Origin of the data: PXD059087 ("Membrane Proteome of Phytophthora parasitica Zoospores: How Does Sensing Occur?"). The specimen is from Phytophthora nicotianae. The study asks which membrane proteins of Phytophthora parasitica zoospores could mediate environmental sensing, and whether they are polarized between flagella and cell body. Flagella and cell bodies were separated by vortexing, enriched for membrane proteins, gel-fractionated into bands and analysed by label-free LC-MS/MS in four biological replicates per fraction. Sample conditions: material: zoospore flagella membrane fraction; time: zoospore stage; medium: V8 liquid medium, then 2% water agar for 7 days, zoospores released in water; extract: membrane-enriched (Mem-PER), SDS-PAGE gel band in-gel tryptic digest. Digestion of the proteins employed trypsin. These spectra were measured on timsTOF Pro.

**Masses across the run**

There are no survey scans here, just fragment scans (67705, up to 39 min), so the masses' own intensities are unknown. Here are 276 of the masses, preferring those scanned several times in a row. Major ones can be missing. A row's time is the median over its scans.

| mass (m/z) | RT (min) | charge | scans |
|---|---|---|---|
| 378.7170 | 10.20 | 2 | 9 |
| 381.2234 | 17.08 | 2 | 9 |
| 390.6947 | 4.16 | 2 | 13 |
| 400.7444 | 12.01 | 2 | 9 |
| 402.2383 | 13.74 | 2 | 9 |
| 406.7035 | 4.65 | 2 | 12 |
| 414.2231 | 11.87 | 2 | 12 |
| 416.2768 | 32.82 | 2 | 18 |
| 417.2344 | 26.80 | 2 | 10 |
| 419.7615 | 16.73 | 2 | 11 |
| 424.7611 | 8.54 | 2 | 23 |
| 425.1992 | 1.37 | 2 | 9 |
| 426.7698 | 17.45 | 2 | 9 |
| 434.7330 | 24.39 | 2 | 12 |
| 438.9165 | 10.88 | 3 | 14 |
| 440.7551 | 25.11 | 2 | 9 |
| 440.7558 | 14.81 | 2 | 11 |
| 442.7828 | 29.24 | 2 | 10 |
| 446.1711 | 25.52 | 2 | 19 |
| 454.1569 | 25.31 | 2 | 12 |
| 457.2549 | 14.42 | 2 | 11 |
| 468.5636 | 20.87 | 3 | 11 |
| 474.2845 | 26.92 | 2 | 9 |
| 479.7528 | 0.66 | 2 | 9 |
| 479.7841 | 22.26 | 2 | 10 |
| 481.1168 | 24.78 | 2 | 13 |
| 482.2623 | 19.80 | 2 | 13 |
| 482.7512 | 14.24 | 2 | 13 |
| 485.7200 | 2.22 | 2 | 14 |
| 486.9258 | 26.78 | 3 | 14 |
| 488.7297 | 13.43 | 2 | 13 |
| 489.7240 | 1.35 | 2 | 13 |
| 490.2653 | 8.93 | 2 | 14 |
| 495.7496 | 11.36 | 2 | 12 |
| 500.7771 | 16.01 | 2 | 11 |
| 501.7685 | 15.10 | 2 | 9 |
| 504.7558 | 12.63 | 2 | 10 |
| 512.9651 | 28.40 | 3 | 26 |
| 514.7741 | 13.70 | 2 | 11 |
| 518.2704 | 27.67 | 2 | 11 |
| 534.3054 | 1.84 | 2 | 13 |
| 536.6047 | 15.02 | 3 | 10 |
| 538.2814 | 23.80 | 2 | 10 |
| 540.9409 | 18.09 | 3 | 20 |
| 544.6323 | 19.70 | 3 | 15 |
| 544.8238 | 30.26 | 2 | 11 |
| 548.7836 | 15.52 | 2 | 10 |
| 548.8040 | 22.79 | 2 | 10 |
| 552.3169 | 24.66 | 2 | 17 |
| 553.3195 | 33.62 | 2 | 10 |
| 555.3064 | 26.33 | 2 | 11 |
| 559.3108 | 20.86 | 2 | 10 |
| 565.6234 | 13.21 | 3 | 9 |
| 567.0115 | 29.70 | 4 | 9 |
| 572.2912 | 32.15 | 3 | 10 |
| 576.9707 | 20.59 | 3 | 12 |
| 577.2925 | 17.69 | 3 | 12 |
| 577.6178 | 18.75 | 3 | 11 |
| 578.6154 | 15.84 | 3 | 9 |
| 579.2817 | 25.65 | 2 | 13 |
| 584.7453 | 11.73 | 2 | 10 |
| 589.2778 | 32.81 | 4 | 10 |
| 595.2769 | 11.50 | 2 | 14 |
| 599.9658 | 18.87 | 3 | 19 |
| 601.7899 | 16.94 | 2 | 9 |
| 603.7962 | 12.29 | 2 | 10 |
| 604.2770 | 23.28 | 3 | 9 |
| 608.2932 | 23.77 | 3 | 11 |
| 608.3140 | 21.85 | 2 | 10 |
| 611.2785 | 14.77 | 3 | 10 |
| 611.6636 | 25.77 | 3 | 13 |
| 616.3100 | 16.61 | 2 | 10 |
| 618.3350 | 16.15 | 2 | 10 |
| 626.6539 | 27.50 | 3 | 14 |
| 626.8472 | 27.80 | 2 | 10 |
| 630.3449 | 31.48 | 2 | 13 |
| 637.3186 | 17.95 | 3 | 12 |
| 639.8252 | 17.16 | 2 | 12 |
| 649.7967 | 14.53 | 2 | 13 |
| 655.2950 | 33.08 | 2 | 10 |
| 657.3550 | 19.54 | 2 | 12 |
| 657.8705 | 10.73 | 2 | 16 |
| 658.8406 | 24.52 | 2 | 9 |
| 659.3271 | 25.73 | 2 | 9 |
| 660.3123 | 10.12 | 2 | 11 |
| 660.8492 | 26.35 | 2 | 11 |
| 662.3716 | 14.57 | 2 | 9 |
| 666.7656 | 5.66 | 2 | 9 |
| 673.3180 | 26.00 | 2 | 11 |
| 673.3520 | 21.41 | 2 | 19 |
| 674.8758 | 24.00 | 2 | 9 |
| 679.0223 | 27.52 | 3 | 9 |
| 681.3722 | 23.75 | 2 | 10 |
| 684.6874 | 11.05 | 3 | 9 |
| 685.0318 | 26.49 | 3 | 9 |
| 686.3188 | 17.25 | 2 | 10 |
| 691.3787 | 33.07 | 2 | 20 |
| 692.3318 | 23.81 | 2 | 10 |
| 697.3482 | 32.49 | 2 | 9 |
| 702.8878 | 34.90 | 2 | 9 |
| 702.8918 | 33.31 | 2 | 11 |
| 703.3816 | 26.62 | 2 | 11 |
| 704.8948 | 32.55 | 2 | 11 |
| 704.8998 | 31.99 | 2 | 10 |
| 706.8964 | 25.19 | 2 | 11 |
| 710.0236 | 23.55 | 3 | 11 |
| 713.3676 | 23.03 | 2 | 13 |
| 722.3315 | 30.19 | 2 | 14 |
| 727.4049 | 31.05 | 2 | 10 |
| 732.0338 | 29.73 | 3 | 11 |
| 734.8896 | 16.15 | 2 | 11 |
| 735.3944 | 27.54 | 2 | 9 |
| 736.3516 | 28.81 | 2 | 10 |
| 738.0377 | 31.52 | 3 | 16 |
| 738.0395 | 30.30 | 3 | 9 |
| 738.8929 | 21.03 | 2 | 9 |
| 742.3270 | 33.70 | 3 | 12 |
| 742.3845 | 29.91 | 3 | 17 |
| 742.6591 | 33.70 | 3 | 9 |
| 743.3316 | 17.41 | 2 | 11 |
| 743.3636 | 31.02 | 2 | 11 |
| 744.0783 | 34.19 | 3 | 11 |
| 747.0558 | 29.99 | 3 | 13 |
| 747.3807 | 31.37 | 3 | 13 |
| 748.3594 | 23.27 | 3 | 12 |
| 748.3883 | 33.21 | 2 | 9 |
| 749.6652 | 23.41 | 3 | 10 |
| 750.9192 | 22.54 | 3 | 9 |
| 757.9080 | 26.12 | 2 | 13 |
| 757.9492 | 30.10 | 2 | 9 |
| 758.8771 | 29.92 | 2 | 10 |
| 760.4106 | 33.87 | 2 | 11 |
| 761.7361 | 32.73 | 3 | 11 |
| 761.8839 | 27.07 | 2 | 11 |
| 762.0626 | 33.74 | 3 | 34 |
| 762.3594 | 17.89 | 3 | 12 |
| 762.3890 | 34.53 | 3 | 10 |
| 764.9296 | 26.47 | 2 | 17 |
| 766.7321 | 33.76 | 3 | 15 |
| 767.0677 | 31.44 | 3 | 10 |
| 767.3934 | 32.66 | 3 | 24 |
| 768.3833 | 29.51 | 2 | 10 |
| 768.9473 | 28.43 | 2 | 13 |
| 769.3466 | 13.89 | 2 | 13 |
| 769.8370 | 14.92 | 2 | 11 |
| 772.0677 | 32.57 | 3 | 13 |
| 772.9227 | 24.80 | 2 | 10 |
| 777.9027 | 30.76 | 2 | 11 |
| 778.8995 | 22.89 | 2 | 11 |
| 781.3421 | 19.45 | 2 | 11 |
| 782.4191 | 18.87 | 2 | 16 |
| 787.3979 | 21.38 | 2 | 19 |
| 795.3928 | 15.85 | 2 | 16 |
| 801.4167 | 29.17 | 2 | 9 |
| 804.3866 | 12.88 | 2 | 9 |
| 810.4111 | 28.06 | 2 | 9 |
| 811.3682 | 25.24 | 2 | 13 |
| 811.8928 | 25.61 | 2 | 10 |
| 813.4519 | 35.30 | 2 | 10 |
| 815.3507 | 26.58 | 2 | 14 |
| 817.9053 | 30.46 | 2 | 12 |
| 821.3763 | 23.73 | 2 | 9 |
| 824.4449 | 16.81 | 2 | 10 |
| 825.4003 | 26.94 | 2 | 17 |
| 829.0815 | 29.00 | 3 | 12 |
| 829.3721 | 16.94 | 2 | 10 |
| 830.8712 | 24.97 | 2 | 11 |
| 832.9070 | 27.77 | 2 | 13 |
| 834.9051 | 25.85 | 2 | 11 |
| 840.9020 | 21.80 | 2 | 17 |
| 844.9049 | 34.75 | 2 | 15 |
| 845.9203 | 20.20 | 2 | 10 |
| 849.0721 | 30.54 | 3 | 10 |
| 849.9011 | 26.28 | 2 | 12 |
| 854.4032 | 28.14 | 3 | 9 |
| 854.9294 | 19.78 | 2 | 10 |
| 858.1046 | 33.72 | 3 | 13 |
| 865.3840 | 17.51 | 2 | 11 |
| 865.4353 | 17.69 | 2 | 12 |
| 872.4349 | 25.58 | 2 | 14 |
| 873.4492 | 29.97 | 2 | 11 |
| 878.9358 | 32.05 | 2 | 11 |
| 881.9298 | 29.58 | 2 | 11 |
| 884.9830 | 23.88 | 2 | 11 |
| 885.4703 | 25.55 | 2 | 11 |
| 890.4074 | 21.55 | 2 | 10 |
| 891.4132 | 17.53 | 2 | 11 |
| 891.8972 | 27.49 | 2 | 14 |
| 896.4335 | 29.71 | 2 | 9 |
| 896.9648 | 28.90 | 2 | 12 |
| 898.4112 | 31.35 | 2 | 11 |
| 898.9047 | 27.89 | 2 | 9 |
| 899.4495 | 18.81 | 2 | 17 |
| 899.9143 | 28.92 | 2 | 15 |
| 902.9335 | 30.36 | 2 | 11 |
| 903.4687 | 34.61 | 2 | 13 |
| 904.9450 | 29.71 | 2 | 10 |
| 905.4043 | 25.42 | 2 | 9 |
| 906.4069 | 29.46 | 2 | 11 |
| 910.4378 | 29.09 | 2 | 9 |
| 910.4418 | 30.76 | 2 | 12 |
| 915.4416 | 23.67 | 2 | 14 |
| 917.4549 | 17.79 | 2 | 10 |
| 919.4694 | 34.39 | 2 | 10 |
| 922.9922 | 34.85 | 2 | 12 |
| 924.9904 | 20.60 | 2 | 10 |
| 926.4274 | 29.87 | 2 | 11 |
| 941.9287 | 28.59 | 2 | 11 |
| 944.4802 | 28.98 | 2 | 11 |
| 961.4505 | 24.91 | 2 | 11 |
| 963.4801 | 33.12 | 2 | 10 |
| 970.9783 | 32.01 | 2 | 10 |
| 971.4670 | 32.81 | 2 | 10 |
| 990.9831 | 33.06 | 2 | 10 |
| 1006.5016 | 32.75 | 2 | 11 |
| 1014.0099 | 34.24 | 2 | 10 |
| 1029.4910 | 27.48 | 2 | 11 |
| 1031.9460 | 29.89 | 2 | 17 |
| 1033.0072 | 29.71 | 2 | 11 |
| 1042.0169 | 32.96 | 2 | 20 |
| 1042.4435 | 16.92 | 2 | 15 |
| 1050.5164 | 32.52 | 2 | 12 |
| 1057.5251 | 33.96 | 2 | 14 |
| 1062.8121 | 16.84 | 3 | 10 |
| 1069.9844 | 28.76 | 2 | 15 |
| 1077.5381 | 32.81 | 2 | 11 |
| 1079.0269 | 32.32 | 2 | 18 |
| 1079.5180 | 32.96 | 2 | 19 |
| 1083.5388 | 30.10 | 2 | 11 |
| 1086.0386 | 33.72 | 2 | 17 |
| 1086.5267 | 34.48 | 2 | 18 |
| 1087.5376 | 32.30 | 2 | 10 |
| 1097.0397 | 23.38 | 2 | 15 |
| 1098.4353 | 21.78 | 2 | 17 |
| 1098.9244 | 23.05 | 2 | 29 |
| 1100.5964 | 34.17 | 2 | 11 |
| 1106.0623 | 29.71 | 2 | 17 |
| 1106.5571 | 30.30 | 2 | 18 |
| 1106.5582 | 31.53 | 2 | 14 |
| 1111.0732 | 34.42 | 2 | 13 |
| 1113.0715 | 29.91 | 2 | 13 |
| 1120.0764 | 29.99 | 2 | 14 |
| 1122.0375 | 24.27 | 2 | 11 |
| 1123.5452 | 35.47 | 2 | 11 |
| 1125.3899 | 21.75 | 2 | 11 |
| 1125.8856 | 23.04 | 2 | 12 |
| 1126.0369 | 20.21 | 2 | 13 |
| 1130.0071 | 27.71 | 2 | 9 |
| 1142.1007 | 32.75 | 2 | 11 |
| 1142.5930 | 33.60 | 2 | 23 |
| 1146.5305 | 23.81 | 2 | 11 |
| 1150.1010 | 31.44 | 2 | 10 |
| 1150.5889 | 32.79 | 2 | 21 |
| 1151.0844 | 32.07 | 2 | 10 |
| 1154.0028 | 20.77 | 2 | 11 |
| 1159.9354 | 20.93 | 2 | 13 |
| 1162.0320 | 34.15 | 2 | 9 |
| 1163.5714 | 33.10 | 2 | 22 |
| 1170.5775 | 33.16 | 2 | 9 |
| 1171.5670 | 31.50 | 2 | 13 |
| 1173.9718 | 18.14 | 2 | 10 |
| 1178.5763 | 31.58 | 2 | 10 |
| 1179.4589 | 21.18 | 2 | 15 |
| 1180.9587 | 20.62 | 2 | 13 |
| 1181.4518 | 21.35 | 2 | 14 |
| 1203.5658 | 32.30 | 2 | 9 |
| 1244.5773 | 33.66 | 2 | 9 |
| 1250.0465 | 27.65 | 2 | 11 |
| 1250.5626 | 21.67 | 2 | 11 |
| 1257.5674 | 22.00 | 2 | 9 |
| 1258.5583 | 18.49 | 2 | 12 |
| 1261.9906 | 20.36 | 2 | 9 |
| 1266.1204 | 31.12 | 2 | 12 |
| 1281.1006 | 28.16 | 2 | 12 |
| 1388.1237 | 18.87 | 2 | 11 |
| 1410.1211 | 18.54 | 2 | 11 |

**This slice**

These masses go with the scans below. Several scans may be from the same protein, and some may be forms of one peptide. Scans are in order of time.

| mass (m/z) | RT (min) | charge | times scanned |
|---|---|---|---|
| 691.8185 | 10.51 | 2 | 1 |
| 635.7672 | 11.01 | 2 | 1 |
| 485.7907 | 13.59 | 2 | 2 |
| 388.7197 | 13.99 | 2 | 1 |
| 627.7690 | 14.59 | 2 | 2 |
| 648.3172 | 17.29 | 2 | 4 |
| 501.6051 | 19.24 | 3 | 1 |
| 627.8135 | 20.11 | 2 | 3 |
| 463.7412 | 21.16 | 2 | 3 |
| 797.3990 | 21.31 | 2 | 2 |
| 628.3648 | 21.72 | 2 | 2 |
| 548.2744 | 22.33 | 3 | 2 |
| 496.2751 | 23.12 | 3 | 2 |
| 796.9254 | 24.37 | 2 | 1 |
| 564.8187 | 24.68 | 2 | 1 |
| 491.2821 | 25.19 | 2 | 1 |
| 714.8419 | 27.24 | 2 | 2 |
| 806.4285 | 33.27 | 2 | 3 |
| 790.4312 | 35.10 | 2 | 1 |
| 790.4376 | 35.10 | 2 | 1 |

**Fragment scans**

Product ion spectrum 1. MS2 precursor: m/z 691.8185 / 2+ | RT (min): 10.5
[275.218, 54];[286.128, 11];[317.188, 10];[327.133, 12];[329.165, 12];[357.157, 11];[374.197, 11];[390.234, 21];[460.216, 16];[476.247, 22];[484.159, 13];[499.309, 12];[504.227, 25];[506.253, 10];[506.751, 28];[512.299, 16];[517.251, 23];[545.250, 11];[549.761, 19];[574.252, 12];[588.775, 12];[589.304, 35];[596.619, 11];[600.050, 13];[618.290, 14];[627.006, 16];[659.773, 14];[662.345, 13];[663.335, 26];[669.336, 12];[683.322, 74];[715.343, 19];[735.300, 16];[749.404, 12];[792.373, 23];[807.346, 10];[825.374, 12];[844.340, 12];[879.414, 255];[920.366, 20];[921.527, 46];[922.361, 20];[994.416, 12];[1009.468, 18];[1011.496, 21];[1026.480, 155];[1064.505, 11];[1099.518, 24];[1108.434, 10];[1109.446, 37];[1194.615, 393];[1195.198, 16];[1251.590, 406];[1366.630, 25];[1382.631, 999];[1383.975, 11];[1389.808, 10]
Call: MGPAFSESDADKK
Probability: 0.99
Interpreted peaks: 329.165 = a4+; 357.157 = b4+; 390.234 = y3+; 504.227 = b5+; 588.775 = y11-H2O++; 663.335 = y6+; 792.373 = y7+; 807.346 = b8+; 879.414 = y8+; 922.361 = b9+; 1026.480 = y9+; 1108.434 = b11+; 1251.590 = y12+; 1382.631 = p+

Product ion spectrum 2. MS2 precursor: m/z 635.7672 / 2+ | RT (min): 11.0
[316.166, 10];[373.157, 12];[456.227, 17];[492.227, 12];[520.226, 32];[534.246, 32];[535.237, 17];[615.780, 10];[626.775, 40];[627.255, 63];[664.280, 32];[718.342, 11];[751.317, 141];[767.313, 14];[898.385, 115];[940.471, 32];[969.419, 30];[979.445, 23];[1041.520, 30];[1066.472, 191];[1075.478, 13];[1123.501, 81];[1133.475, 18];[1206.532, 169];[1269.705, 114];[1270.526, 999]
Call: M(ox)GPAFSESDADK
Probability: 0.99
Interpreted peaks: 316.166 = internal-PAF; 373.157 = b4+; 456.227 = b5-CH4SO+; 492.227 = a5+; 520.226 = b5+; 535.237 = y5+; 626.775 = p-H2O++; 627.255 = p-NH3++; 664.280 = y6+; 751.317 = y7+; 898.385 = y8+; 969.419 = y9+; 1066.472 = y10+; 1123.501 = y11+; 1270.526 = p+

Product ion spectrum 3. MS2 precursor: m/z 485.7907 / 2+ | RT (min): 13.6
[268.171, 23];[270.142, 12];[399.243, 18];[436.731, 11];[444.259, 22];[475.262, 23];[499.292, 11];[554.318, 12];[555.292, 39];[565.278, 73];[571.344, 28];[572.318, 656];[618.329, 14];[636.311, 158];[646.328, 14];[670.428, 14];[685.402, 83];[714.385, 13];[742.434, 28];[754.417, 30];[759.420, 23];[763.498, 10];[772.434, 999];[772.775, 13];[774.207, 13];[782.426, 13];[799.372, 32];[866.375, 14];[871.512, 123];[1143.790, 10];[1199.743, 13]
Call: VVSLPATQR
Probability: 0.99
Interpreted peaks: 475.262 = y4+; 555.292 = y5-NH3+; 572.318 = y5+; 685.402 = y6+; 754.417 = y7-H2O+; 772.434 = y7+

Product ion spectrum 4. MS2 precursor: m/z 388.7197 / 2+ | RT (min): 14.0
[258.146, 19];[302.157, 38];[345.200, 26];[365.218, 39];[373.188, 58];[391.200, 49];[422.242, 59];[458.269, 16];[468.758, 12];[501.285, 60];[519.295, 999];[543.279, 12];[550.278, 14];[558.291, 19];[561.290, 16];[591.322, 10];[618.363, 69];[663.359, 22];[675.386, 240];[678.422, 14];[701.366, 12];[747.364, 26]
Call: TGVPGFAK
Probability: 0.99
Interpreted peaks: 258.146 = b3+; 365.218 = y3+; 373.188 = internal-PGFA; 422.242 = y4+; 519.295 = y5+; 618.363 = y6+; 675.386 = y7+

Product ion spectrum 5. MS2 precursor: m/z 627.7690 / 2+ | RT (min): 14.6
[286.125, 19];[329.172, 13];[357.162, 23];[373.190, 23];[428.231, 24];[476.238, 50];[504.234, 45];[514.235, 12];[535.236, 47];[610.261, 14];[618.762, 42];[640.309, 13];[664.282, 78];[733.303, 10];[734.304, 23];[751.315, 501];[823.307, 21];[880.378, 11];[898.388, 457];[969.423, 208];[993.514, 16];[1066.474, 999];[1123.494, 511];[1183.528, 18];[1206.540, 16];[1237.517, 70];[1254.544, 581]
Against scan 2, the neutral mass is about 16.00 Da lighter. Shared peaks include scan 2's y5+, y6+, y7+, y8+, y9+, y10+ and y11+. Moved by the same mass: scan 2's b4+ to 357.162, b5+ to 504.234.
Call: MGPAFSESDADK
Probability: 0.99
Interpreted peaks: 286.125 = b3+; 357.162 = b4+; 373.190 = internal-GPAF; 476.238 = a5+; 504.234 = b5+; 535.236 = y5+; 618.762 = p-H2O++; 664.282 = y6+; 733.303 = y7-H2O+; 751.315 = y7+; 880.378 = y8-H2O+; 898.388 = y8+; 969.423 = y9+; 1066.474 = y10+; 1123.494 = y11+; 1254.544 = p+

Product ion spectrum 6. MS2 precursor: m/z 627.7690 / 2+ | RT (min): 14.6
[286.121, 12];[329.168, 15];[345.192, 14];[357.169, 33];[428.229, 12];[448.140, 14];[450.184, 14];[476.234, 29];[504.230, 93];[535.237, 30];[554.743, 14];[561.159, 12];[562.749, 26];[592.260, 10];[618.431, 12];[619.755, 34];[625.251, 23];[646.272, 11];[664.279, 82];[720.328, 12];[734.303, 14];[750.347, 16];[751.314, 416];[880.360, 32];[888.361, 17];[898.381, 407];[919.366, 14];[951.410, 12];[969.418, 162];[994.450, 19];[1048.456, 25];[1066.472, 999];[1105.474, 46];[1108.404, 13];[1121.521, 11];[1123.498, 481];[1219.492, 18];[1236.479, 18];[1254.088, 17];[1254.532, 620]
Same precursor as scan 5 and at about the same time. Shared peaks include that scan's b5+, y5+, y6+, y7+, y8+, y9+, y10+ and y11+.
Call: MGPAFSESDADK
Probability: 0.99
Interpreted peaks: 286.121 = b3+; 476.234 = a5+; 504.230 = b5+; 535.237 = y5+; 646.272 = y6-H2O+; 664.279 = y6+; 751.314 = y7+; 880.360 = y8-H2O+; 898.381 = y8+; 951.410 = y9-H2O+; 969.418 = y9+; 1048.456 = y10-H2O+; 1066.472 = y10+; 1105.474 = y11-H2O+; 1123.498 = y11+; 1254.532 = p+

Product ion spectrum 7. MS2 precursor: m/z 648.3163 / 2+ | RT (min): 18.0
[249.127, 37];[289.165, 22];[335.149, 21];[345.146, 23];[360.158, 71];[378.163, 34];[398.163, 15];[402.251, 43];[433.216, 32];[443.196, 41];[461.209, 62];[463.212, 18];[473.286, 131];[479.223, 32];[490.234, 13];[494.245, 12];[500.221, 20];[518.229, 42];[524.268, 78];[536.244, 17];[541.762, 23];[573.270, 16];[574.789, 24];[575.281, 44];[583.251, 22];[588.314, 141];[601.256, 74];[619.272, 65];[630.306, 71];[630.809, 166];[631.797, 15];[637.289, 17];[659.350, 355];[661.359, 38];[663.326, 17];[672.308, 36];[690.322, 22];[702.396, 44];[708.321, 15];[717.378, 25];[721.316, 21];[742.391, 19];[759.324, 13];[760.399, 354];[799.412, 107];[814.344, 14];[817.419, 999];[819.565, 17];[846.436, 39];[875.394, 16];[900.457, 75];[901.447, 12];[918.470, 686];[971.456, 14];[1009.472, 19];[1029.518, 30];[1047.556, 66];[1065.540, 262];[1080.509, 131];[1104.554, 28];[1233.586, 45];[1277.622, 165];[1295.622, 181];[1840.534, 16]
Call: ETFTGTADALNR
Probability: 0.99
Interpreted peaks: 249.127 = internal-TF; 289.165 = y2+; 360.158 = b3-H2O+; 378.163 = b3+; 402.251 = y3+; 461.209 = b4-H2O+; 473.286 = y4+; 479.223 = b4+; 518.229 = b5-H2O+; 524.268 = y10-H2O++; 536.244 = b5+; 574.789 = y11-H2O++; 575.281 = y11-NH3++; 588.314 = y5+; 619.272 = b6-H2O+; 637.289 = b6+; 659.350 = y6+; 690.322 = b7-H2O+; 708.321 = b7+; 742.391 = y7-H2O+; 760.399 = y7+; 799.412 = y8-H2O+; 817.419 = y8+; 900.457 = y9-H2O+; 901.447 = y9-NH3+; 918.470 = y9+; 1065.540 = y10+

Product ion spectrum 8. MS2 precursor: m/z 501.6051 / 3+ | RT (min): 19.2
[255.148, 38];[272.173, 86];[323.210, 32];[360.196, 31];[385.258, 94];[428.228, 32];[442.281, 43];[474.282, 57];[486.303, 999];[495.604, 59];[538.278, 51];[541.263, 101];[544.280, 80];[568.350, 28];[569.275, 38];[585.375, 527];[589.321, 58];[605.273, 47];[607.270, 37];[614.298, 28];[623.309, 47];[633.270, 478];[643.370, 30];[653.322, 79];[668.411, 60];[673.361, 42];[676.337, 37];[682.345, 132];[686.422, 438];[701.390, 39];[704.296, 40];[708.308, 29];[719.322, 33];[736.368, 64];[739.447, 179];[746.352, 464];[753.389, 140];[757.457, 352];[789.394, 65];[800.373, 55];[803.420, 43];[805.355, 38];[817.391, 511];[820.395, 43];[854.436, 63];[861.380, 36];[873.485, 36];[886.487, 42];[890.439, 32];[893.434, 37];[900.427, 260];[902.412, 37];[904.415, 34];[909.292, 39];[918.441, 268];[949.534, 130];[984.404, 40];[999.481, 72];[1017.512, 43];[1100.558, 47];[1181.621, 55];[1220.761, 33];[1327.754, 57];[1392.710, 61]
Call: AM(ox)REELATVTIPR
Probability: 0.99
Interpreted peaks: 255.148 = y2-NH3+; 272.173 = y2+; 385.258 = y3+; 486.303 = y4+; 495.604 = p-H2O+++; 568.350 = y5-NH3+; 585.375 = y5+; 605.273 = a5+; 633.270 = b5+; 668.411 = y6-H2O+; 686.422 = y6+; 739.447 = y7-H2O+; 746.352 = b6+; 753.389 = b7-CH4SO+; 757.457 = y7+; 789.394 = a7+; 800.373 = b7-NH3+; 817.391 = b7+; 854.436 = b8-CH4SO+; 890.439 = a8+; 900.427 = b8-H2O+; 918.441 = b8+; 1017.512 = b9+

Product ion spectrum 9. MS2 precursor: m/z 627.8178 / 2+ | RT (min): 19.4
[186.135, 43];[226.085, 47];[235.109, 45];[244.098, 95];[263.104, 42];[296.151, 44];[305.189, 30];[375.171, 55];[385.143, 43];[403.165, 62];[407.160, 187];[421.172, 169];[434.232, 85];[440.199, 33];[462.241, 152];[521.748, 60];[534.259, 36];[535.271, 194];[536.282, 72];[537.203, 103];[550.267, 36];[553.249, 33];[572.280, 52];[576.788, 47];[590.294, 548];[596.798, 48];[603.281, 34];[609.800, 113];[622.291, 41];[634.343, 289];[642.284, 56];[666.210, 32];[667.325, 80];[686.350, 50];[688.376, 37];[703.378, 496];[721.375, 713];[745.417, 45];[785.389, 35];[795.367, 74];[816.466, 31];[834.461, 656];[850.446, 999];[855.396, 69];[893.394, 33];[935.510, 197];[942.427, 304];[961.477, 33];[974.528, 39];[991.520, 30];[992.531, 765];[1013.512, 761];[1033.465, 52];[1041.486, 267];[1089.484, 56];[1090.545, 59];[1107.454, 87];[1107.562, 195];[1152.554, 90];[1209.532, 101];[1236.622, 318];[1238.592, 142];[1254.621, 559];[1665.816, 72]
Call: FDGTLSVTEGTK
Probability: 0.99
Interpreted peaks: 235.109 = a2+; 263.104 = b2+; 403.165 = b4-H2O+; 421.172 = b4+; 534.259 = b5+; 535.271 = y5+; 603.281 = b6-H2O+; 634.343 = y6+; 721.375 = y7+; 834.461 = y8+; 935.510 = y9+; 974.528 = y10-H2O+; 992.531 = y10+; 1107.562 = y11+; 1254.621 = p+
Apparently also in the isolation window: NEYFLQSEAR, 2+, precursor 628.80. Ions: 407.160 = b3+; 590.294 = y5+; 703.378 = y6+; 795.367 = b6+; 850.446 = y7+; 1013.512 = y8+

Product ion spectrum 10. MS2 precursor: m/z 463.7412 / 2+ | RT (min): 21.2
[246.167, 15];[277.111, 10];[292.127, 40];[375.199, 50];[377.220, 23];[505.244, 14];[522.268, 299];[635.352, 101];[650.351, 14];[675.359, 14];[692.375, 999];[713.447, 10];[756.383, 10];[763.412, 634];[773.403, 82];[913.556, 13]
Call: YAGLFEAR
Probability: 0.99
Interpreted peaks: 292.127 = b3+; 375.199 = y3+; 505.244 = y4-NH3+; 522.268 = y4+; 635.352 = y5+; 692.375 = y6+; 763.412 = y7+

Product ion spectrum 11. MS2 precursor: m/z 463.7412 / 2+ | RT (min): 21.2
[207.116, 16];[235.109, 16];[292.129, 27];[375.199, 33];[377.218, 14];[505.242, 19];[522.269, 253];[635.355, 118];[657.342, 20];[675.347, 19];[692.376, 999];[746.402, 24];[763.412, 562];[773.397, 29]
Same precursor as scan 10 and at about the same time. Shared peaks include scan 10's b3+, y3+, y4+, y5+, y6+ and y7+.
Call: YAGLFEAR
Probability: 0.99
Interpreted peaks: 207.116 = a2+; 235.109 = b2+; 292.129 = b3+; 375.199 = y3+; 505.242 = y4-NH3+; 522.269 = y4+; 635.355 = y5+; 675.347 = y6-NH3+; 692.376 = y6+; 763.412 = y7+

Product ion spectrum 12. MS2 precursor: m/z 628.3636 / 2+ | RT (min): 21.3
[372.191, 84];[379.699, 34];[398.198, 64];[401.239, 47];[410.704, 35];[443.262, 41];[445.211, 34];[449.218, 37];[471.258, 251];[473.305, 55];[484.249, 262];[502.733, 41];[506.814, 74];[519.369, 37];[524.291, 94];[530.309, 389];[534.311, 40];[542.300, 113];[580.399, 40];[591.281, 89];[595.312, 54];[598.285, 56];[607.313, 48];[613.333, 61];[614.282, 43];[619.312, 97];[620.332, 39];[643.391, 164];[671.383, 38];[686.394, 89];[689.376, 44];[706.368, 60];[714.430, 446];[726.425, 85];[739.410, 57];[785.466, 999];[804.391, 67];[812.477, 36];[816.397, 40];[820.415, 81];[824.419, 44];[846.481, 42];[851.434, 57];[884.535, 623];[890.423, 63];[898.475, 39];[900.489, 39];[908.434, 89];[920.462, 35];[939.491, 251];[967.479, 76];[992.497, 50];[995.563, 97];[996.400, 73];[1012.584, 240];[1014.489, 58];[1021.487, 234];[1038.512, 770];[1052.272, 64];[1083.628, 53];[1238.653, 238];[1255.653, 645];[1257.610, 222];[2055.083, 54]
Call: TAAQVAALGGQLR
Probability: 0.99
Interpreted peaks: 372.191 = b4+; 443.262 = a5+; 471.258 = b5+; 524.291 = b6-H2O+; 530.309 = y5+; 542.300 = b6+; 595.312 = b7-H2O+; 613.333 = b7+; 643.391 = y6+; 714.430 = y7+; 726.425 = b8+; 785.466 = y8+; 884.535 = y9+; 995.563 = y10-NH3+; 1012.584 = y10+; 1083.628 = y11+

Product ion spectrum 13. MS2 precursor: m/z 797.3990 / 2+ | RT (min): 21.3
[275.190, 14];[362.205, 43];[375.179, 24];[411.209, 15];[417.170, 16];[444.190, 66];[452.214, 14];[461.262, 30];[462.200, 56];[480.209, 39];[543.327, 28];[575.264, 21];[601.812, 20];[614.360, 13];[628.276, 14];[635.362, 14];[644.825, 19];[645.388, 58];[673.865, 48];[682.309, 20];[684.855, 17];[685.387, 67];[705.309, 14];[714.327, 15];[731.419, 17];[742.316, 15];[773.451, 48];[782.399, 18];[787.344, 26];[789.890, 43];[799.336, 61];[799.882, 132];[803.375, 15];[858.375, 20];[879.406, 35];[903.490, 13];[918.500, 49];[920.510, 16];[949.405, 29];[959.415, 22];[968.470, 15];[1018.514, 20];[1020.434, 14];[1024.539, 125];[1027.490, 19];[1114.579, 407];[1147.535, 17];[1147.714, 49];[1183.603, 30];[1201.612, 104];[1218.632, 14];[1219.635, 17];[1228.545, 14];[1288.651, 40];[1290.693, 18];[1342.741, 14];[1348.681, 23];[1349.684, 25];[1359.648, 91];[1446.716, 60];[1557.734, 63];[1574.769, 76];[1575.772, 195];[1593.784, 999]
Call: FSASSPDEQALVSGAK
Probability: 0.99
Interpreted peaks: 362.205 = y4+; 452.214 = a5+; 462.200 = b5-H2O+; 480.209 = b5+; 644.825 = y13++; 645.388 = y7+; 773.451 = y8+; 949.405 = b9+; 1020.434 = b10+; 1114.579 = y11+; 1183.603 = y12-H2O+; 1201.612 = y12+; 1288.651 = y13+; 1446.716 = y15+; 1593.784 = p+

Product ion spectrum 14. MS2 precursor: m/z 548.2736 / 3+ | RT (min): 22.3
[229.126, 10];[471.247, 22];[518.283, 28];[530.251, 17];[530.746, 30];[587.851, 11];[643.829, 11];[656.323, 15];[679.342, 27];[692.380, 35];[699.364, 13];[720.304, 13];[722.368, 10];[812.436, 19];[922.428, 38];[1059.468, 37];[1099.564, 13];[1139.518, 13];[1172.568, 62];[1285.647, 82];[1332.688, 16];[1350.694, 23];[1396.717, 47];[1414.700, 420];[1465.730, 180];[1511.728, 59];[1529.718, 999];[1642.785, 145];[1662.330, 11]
Call: IDELLHAM(ox)GELEEK
Probability: 0.99
Interpreted peaks: 471.247 = b4+; 518.283 = y4+; 530.251 = y9++; 922.428 = y8+; 1059.468 = y9+; 1172.568 = y10+; 1285.647 = y11+; 1350.694 = y12-CH4SO+; 1414.700 = y12+; 1465.730 = y13-CH4SO+; 1511.728 = y13-H2O+; 1529.718 = y13+

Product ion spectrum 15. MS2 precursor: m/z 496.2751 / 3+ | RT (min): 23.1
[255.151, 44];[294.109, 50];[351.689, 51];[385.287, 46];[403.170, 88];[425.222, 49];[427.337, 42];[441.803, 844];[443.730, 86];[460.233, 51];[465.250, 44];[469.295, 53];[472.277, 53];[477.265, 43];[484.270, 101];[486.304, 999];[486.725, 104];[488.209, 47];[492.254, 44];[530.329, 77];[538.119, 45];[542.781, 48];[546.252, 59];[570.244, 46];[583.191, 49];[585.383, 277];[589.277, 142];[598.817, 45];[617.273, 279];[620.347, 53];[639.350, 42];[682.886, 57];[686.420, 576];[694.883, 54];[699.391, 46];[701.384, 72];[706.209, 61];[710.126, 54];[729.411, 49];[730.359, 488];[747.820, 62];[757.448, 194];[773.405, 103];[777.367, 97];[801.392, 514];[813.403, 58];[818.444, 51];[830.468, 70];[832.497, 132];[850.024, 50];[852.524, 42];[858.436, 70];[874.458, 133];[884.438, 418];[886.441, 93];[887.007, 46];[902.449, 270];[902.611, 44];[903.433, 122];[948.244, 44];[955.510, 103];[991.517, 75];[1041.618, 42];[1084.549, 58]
Compared with scan 8, this peptide measures about 15.99 Da lighter. Recurring here: that scan's y4+, y5+, y6+ and y7+. Moved by the same mass: that scan's b5+ to 617.273, b6+ to 730.359, b7+ to 801.392, b8+ to 902.449.
Call: AMREELATVTIPR
Probability: 0.90
Interpreted peaks: 486.304 = y4+; 492.254 = b9-H2O++; 542.781 = b10-H2O++; 585.383 = y5+; 589.277 = a5+; 617.273 = b5+; 686.420 = y6+; 699.391 = y12-H2O++; 730.359 = b6+; 757.448 = y7+; 801.392 = b7+; 852.524 = y8-H2O+; 884.438 = b8-H2O+; 902.449 = b8+; 1084.549 = b10-H2O+

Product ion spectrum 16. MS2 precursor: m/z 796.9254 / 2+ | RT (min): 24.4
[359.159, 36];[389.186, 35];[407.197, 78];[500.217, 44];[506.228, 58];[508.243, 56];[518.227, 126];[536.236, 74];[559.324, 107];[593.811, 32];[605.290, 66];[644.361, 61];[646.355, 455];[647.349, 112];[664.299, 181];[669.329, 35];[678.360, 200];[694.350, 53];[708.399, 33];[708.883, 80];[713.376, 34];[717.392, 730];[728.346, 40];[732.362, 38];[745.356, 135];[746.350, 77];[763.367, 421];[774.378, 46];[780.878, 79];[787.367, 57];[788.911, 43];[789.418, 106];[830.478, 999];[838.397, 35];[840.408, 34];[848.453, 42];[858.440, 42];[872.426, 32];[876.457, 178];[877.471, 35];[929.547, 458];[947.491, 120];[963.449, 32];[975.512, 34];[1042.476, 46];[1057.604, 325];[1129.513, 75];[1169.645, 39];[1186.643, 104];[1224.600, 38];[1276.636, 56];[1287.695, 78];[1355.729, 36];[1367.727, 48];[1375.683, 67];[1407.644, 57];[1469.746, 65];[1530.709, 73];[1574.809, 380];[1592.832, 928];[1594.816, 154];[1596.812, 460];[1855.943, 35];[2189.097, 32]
Call: SAFTEQVLASNQVAK
Probability: 0.99
Interpreted peaks: 359.159 = internal-TEQ; 389.186 = b4-H2O+; 407.197 = b4+; 506.228 = internal-FTEQ; 508.243 = a5+; 518.227 = b5-H2O+; 536.236 = b5+; 559.324 = y5+; 644.361 = y12++; 646.355 = y6+; 664.299 = b6+; 708.883 = y13-H2O++; 717.392 = y7+; 745.356 = b7-H2O+; 746.350 = b7-NH3+; 763.367 = b7+; 830.478 = y8+; 848.453 = a8+; 858.440 = b8-H2O+; 876.457 = b8+; 929.547 = y9+; 947.491 = b9+; 1057.604 = y10+; 1186.643 = y11+; 1276.636 = b12+; 1287.695 = y12+; 1375.683 = b13+; 1592.832 = p+

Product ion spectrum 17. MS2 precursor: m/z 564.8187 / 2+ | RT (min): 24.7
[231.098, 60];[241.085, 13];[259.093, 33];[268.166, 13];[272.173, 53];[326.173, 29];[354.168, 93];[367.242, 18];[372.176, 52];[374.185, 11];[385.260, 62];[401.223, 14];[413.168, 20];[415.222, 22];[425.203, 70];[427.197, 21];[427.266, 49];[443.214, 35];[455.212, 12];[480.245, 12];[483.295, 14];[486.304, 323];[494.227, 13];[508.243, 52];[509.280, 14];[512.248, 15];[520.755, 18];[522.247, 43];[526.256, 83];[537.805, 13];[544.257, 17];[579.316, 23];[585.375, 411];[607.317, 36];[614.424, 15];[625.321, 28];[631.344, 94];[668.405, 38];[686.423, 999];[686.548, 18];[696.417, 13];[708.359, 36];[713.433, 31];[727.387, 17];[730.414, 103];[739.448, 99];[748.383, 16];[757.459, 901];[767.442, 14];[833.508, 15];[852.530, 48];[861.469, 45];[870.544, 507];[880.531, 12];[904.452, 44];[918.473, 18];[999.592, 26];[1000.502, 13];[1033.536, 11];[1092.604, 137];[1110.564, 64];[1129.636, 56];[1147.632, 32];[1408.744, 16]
Compared with scan 15, this peptide measures about 358.18 Da lighter. The peaks in common include that scan's y4+, y5+, y6+ and y7+. Shifted by that mass: that scan's b5+ to 259.093 (b2+ here), b6+ to 372.176 (b3+ here), b7+ to 443.214 (b4+ here), b8+ to 544.257 (b5+ here).
Call: EELATVTIPR
Probability: 0.99
Interpreted peaks: 231.098 = a2+; 241.085 = b2-H2O+; 259.093 = b2+; 272.173 = y2+; 354.168 = b3-H2O+; 372.176 = b3+; 385.260 = y3+; 415.222 = a4+; 425.203 = b4-H2O+; 427.266 = y8-NH3++; 443.214 = b4+; 486.304 = y4+; 526.256 = b5-H2O+; 544.257 = b5+; 585.375 = y5+; 625.321 = b6-H2O+; 668.405 = y6-H2O+; 686.423 = y6+; 739.448 = y7-H2O+; 757.459 = y7+; 852.530 = y8-H2O+; 870.544 = y8+; 999.592 = y9+

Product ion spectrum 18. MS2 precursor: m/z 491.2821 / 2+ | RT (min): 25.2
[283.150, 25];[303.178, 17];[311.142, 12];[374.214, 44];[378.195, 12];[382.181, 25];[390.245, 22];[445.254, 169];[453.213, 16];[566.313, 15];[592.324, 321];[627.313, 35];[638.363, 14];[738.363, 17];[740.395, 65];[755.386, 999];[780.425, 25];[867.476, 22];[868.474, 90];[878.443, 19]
Call: LIYFAAAGR
Probability: 0.99
Interpreted peaks: 303.178 = y3+; 311.142 = internal-YF; 374.214 = y4+; 378.195 = y7++; 382.181 = internal-YFA; 390.245 = b3+; 445.254 = y5+; 453.213 = internal-YFAA; 592.324 = y6+; 738.363 = y7-NH3+; 755.386 = y7+; 868.474 = y8+

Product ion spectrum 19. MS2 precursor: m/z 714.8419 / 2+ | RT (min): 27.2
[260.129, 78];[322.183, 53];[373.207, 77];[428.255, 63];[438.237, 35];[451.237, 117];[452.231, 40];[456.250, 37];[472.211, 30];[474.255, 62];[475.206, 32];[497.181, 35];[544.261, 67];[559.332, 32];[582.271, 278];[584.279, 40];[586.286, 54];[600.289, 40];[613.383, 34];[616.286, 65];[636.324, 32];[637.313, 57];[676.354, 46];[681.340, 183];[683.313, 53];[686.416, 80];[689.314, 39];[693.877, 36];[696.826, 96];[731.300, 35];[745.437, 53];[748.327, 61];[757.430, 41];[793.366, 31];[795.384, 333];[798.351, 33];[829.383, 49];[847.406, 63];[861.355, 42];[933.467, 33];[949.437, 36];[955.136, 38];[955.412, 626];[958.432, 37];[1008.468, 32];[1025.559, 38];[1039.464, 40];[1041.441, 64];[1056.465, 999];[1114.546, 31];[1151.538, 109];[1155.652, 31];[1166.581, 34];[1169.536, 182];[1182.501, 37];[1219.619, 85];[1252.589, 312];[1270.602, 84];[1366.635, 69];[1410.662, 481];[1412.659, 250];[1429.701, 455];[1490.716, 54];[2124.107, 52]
Call: TGTLTC(cam)NVMEFR
Probability: 0.99
Interpreted peaks: 260.129 = b3+; 322.183 = y2+; 373.207 = b4+; 451.237 = y3+; 456.250 = b5-H2O+; 474.255 = b5+; 582.271 = y4+; 616.286 = b6-H2O+; 681.340 = y5+; 731.300 = b7-NH3+; 748.327 = b7+; 795.384 = y6+; 829.383 = b8-H2O+; 847.406 = b8+; 955.412 = y7+; 1056.465 = y8+; 1151.538 = y9-H2O+; 1169.536 = y9+; 1252.589 = y10-H2O+; 1270.602 = y10+

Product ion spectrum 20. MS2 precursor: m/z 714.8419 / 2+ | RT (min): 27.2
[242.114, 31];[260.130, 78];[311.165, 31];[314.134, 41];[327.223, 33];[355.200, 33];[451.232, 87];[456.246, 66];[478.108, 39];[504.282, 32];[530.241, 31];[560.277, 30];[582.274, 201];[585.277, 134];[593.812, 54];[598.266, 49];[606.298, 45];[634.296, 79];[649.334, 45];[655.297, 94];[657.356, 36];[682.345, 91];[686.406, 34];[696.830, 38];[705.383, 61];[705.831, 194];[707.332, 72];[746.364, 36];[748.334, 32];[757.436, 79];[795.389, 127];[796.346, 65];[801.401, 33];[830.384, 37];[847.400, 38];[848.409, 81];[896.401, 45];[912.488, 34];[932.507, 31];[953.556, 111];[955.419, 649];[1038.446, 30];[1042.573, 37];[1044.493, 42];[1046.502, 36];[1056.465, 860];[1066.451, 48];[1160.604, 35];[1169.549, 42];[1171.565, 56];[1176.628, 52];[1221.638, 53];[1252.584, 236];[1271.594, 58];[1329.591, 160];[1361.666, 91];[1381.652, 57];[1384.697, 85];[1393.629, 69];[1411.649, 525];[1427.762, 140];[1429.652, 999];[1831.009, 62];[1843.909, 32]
Same precursor as scan 19 and at about the same time. The peaks in common include scan 19's b7+, b8+, y3+, y4+, y6+, y7+, y8+ and y9+.
Call: TGTLTC(cam)NVMEFR
Probability: 0.99
Interpreted peaks: 242.114 = b3-H2O+; 355.200 = b4-H2O+; 451.232 = y3+; 456.246 = b5-H2O+; 582.274 = y4+; 585.277 = y9++; 606.298 = a6+; 634.296 = b6+; 705.831 = p-H2O++; 748.334 = b7+; 795.389 = y6+; 830.384 = b8-NH3+; 847.400 = b8+; 955.419 = y7+; 1038.446 = y8-H2O+; 1056.465 = y8+; 1169.549 = y9+; 1252.584 = y10-H2O+

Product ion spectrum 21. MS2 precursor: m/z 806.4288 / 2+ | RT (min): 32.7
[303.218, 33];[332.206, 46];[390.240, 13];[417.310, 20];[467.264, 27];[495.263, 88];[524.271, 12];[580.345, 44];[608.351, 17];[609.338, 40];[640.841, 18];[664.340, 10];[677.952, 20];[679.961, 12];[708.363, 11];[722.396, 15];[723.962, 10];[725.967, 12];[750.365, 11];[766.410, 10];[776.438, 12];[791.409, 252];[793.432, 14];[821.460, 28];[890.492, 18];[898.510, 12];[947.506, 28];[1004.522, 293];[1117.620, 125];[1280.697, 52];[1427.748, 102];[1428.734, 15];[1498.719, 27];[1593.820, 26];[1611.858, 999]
Call: LAFYIGGVPFEDKR
Probability: 0.99
Interpreted peaks: 303.218 = y2+; 332.206 = b3+; 495.263 = b4+; 608.351 = b5+; 640.841 = y11++; 722.396 = b7+; 791.409 = y6+; 821.460 = b8+; 890.492 = y7+; 947.506 = y8+; 1004.522 = y9+; 1117.620 = y10+; 1427.748 = y12+

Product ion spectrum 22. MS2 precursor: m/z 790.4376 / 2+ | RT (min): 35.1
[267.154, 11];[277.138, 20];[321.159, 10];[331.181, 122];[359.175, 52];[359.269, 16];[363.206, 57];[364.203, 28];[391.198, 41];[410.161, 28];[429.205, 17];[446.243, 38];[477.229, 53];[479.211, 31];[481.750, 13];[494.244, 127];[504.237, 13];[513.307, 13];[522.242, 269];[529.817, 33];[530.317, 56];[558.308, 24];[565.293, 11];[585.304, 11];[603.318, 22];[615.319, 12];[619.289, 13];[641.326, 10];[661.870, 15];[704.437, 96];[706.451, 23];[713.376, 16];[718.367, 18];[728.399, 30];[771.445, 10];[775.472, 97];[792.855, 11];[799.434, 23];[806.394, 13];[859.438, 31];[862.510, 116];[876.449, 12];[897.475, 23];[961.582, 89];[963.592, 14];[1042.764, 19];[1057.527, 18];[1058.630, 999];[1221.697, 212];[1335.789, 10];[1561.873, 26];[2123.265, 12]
Call: MGGLYPVSAPYLALK
Probability: 0.90
Interpreted peaks: 331.181 = a4+; 359.175 = b4+; 391.198 = internal-GGLY; 494.244 = a5+; 504.237 = b5-H2O+; 522.242 = b5+; 529.817 = y10++; 615.319 = internal-PVSAPY; 619.289 = b6+; 704.437 = y6+; 718.367 = b7+; 775.472 = y7+; 862.510 = y8+; 876.449 = b9+; 961.582 = y9+; 1058.630 = y10+; 1221.697 = y11+

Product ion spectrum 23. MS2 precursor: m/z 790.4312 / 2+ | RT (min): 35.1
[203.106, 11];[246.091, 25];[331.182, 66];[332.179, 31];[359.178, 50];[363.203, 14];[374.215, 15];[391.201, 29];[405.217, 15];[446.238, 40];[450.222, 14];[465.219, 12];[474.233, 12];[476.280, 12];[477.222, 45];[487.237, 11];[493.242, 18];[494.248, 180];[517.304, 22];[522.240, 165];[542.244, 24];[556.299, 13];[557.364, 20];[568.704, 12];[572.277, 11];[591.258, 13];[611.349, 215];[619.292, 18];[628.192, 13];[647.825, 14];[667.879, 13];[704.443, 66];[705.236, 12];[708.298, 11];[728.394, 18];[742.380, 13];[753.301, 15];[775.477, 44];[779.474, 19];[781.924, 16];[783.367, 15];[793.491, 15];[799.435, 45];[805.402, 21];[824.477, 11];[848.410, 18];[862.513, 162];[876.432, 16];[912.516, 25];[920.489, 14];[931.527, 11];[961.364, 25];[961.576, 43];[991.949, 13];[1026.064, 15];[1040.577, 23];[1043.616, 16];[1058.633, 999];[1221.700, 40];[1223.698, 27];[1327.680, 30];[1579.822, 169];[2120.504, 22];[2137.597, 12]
Same precursor as scan 22 and at about the same time. Recurring here: scan 22's b6+, b9+, y6+, y7+, y8+, y9+, y10+ and y11+.
Call: MGGLYPVSAPYLALK
Probability: 0.99
Interpreted peaks: 246.091 = b3+; 331.182 = a4+; 359.178 = b4+; 391.201 = internal-GGLY; 494.248 = a5+; 522.240 = b5+; 611.349 = y11++; 619.292 = b6+; 667.879 = y12++; 704.443 = y6+; 775.477 = y7+; 781.924 = p-NH3++; 805.402 = b8+; 862.513 = y8+; 876.432 = b9+; 961.576 = y9+; 1058.633 = y10+; 1221.700 = y11+

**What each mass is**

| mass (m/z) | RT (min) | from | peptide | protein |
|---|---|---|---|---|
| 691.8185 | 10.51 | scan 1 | MGPAFSESDADKK | Glutathione S-transferase 1 (A0A0W8CR83) |
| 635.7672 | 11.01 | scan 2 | M(ox)GPAFSESDADK | Glutathione S-transferase 1 (A0A0W8CR83) |
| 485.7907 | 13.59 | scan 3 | VVSLPATQR | Phospholipid-transporting ATPase (W2HNZ5) |
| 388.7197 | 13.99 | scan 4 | TGVPGFAK | a variant or close relative of Glutathione S-transferase 1 (A0A0W8CR83) |
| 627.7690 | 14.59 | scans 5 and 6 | MGPAFSESDADK | Glutathione S-transferase 1 (A0A0W8CR83) |
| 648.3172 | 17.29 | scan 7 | ETFTGTADALNR | Phospholipid-transporting ATPase (W2HNZ5) |
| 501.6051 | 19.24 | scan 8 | AM(ox)REELATVTIPR | Glutathione S-transferase 1 (A0A0W8CR83) |
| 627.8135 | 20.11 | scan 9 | FDGTLSVTEGTK | Phospholipid-transporting ATPase (W2HNZ5) |
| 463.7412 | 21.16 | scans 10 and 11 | YAGLFEAR | Glutathione S-transferase 1 (A0A0W8CR83) |
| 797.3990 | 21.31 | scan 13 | FSASSPDEQALVSGAK | Phospholipid-transporting ATPase (W2HNZ5) |
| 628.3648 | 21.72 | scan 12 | TAAQVAALGGQLR | Phospholipid-transporting ATPase (W2HNZ5) |
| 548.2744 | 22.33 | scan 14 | IDELLHAM(ox)GELEEK | Glutathione S-transferase 1 (A0A0W8CR83) |
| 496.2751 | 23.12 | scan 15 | AMREELATVTIPR | Glutathione S-transferase 1 (A0A0W8CR83) |
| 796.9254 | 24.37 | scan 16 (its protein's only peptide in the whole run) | SAFTEQVLASNQVAK | Eukaryotic translation initiation factor 5-1 (W2GSD9) (rests on one peptide) |
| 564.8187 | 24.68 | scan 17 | EELATVTIPR | Glutathione S-transferase 1 (A0A0W8CR83) |
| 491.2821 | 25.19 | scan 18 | LIYFAAAGR | Glutathione S-transferase 1 (A0A0W8CR83) |
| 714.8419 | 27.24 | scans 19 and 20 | TGTLTC(cam)NVMEFR | Phospholipid-transporting ATPase (W2HNZ5) |
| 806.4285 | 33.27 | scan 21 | LAFYIGGVPFEDKR | Glutathione S-transferase 1 (A0A0W8CR83) |
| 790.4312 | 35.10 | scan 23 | MGGLYPVSAPYLALK | Glutathione S-transferase 1 (A0A0W8CR83) |
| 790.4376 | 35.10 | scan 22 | MGGLYPVSAPYLALK | Glutathione S-transferase 1 (A0A0W8CR83) |

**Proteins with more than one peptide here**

- Scans 1, 2, 4, 5, 6, 8, 10, 11, 14, 15, 17, 18, 21, 22 and 23: 10 peptides of Glutathione S-transferase 1 (AM587_10004334, A0A0W8CR83) or of its close relatives.
- Scans 3, 7, 9, 12, 13, 19 and 20: 6 peptides of Phospholipid-transporting ATPase (L914_00477, W2HNZ5). These scans cover residues 62-70, 174-185, 264-276, 287-298, 473-484 and 579-594 of its 1324 residues.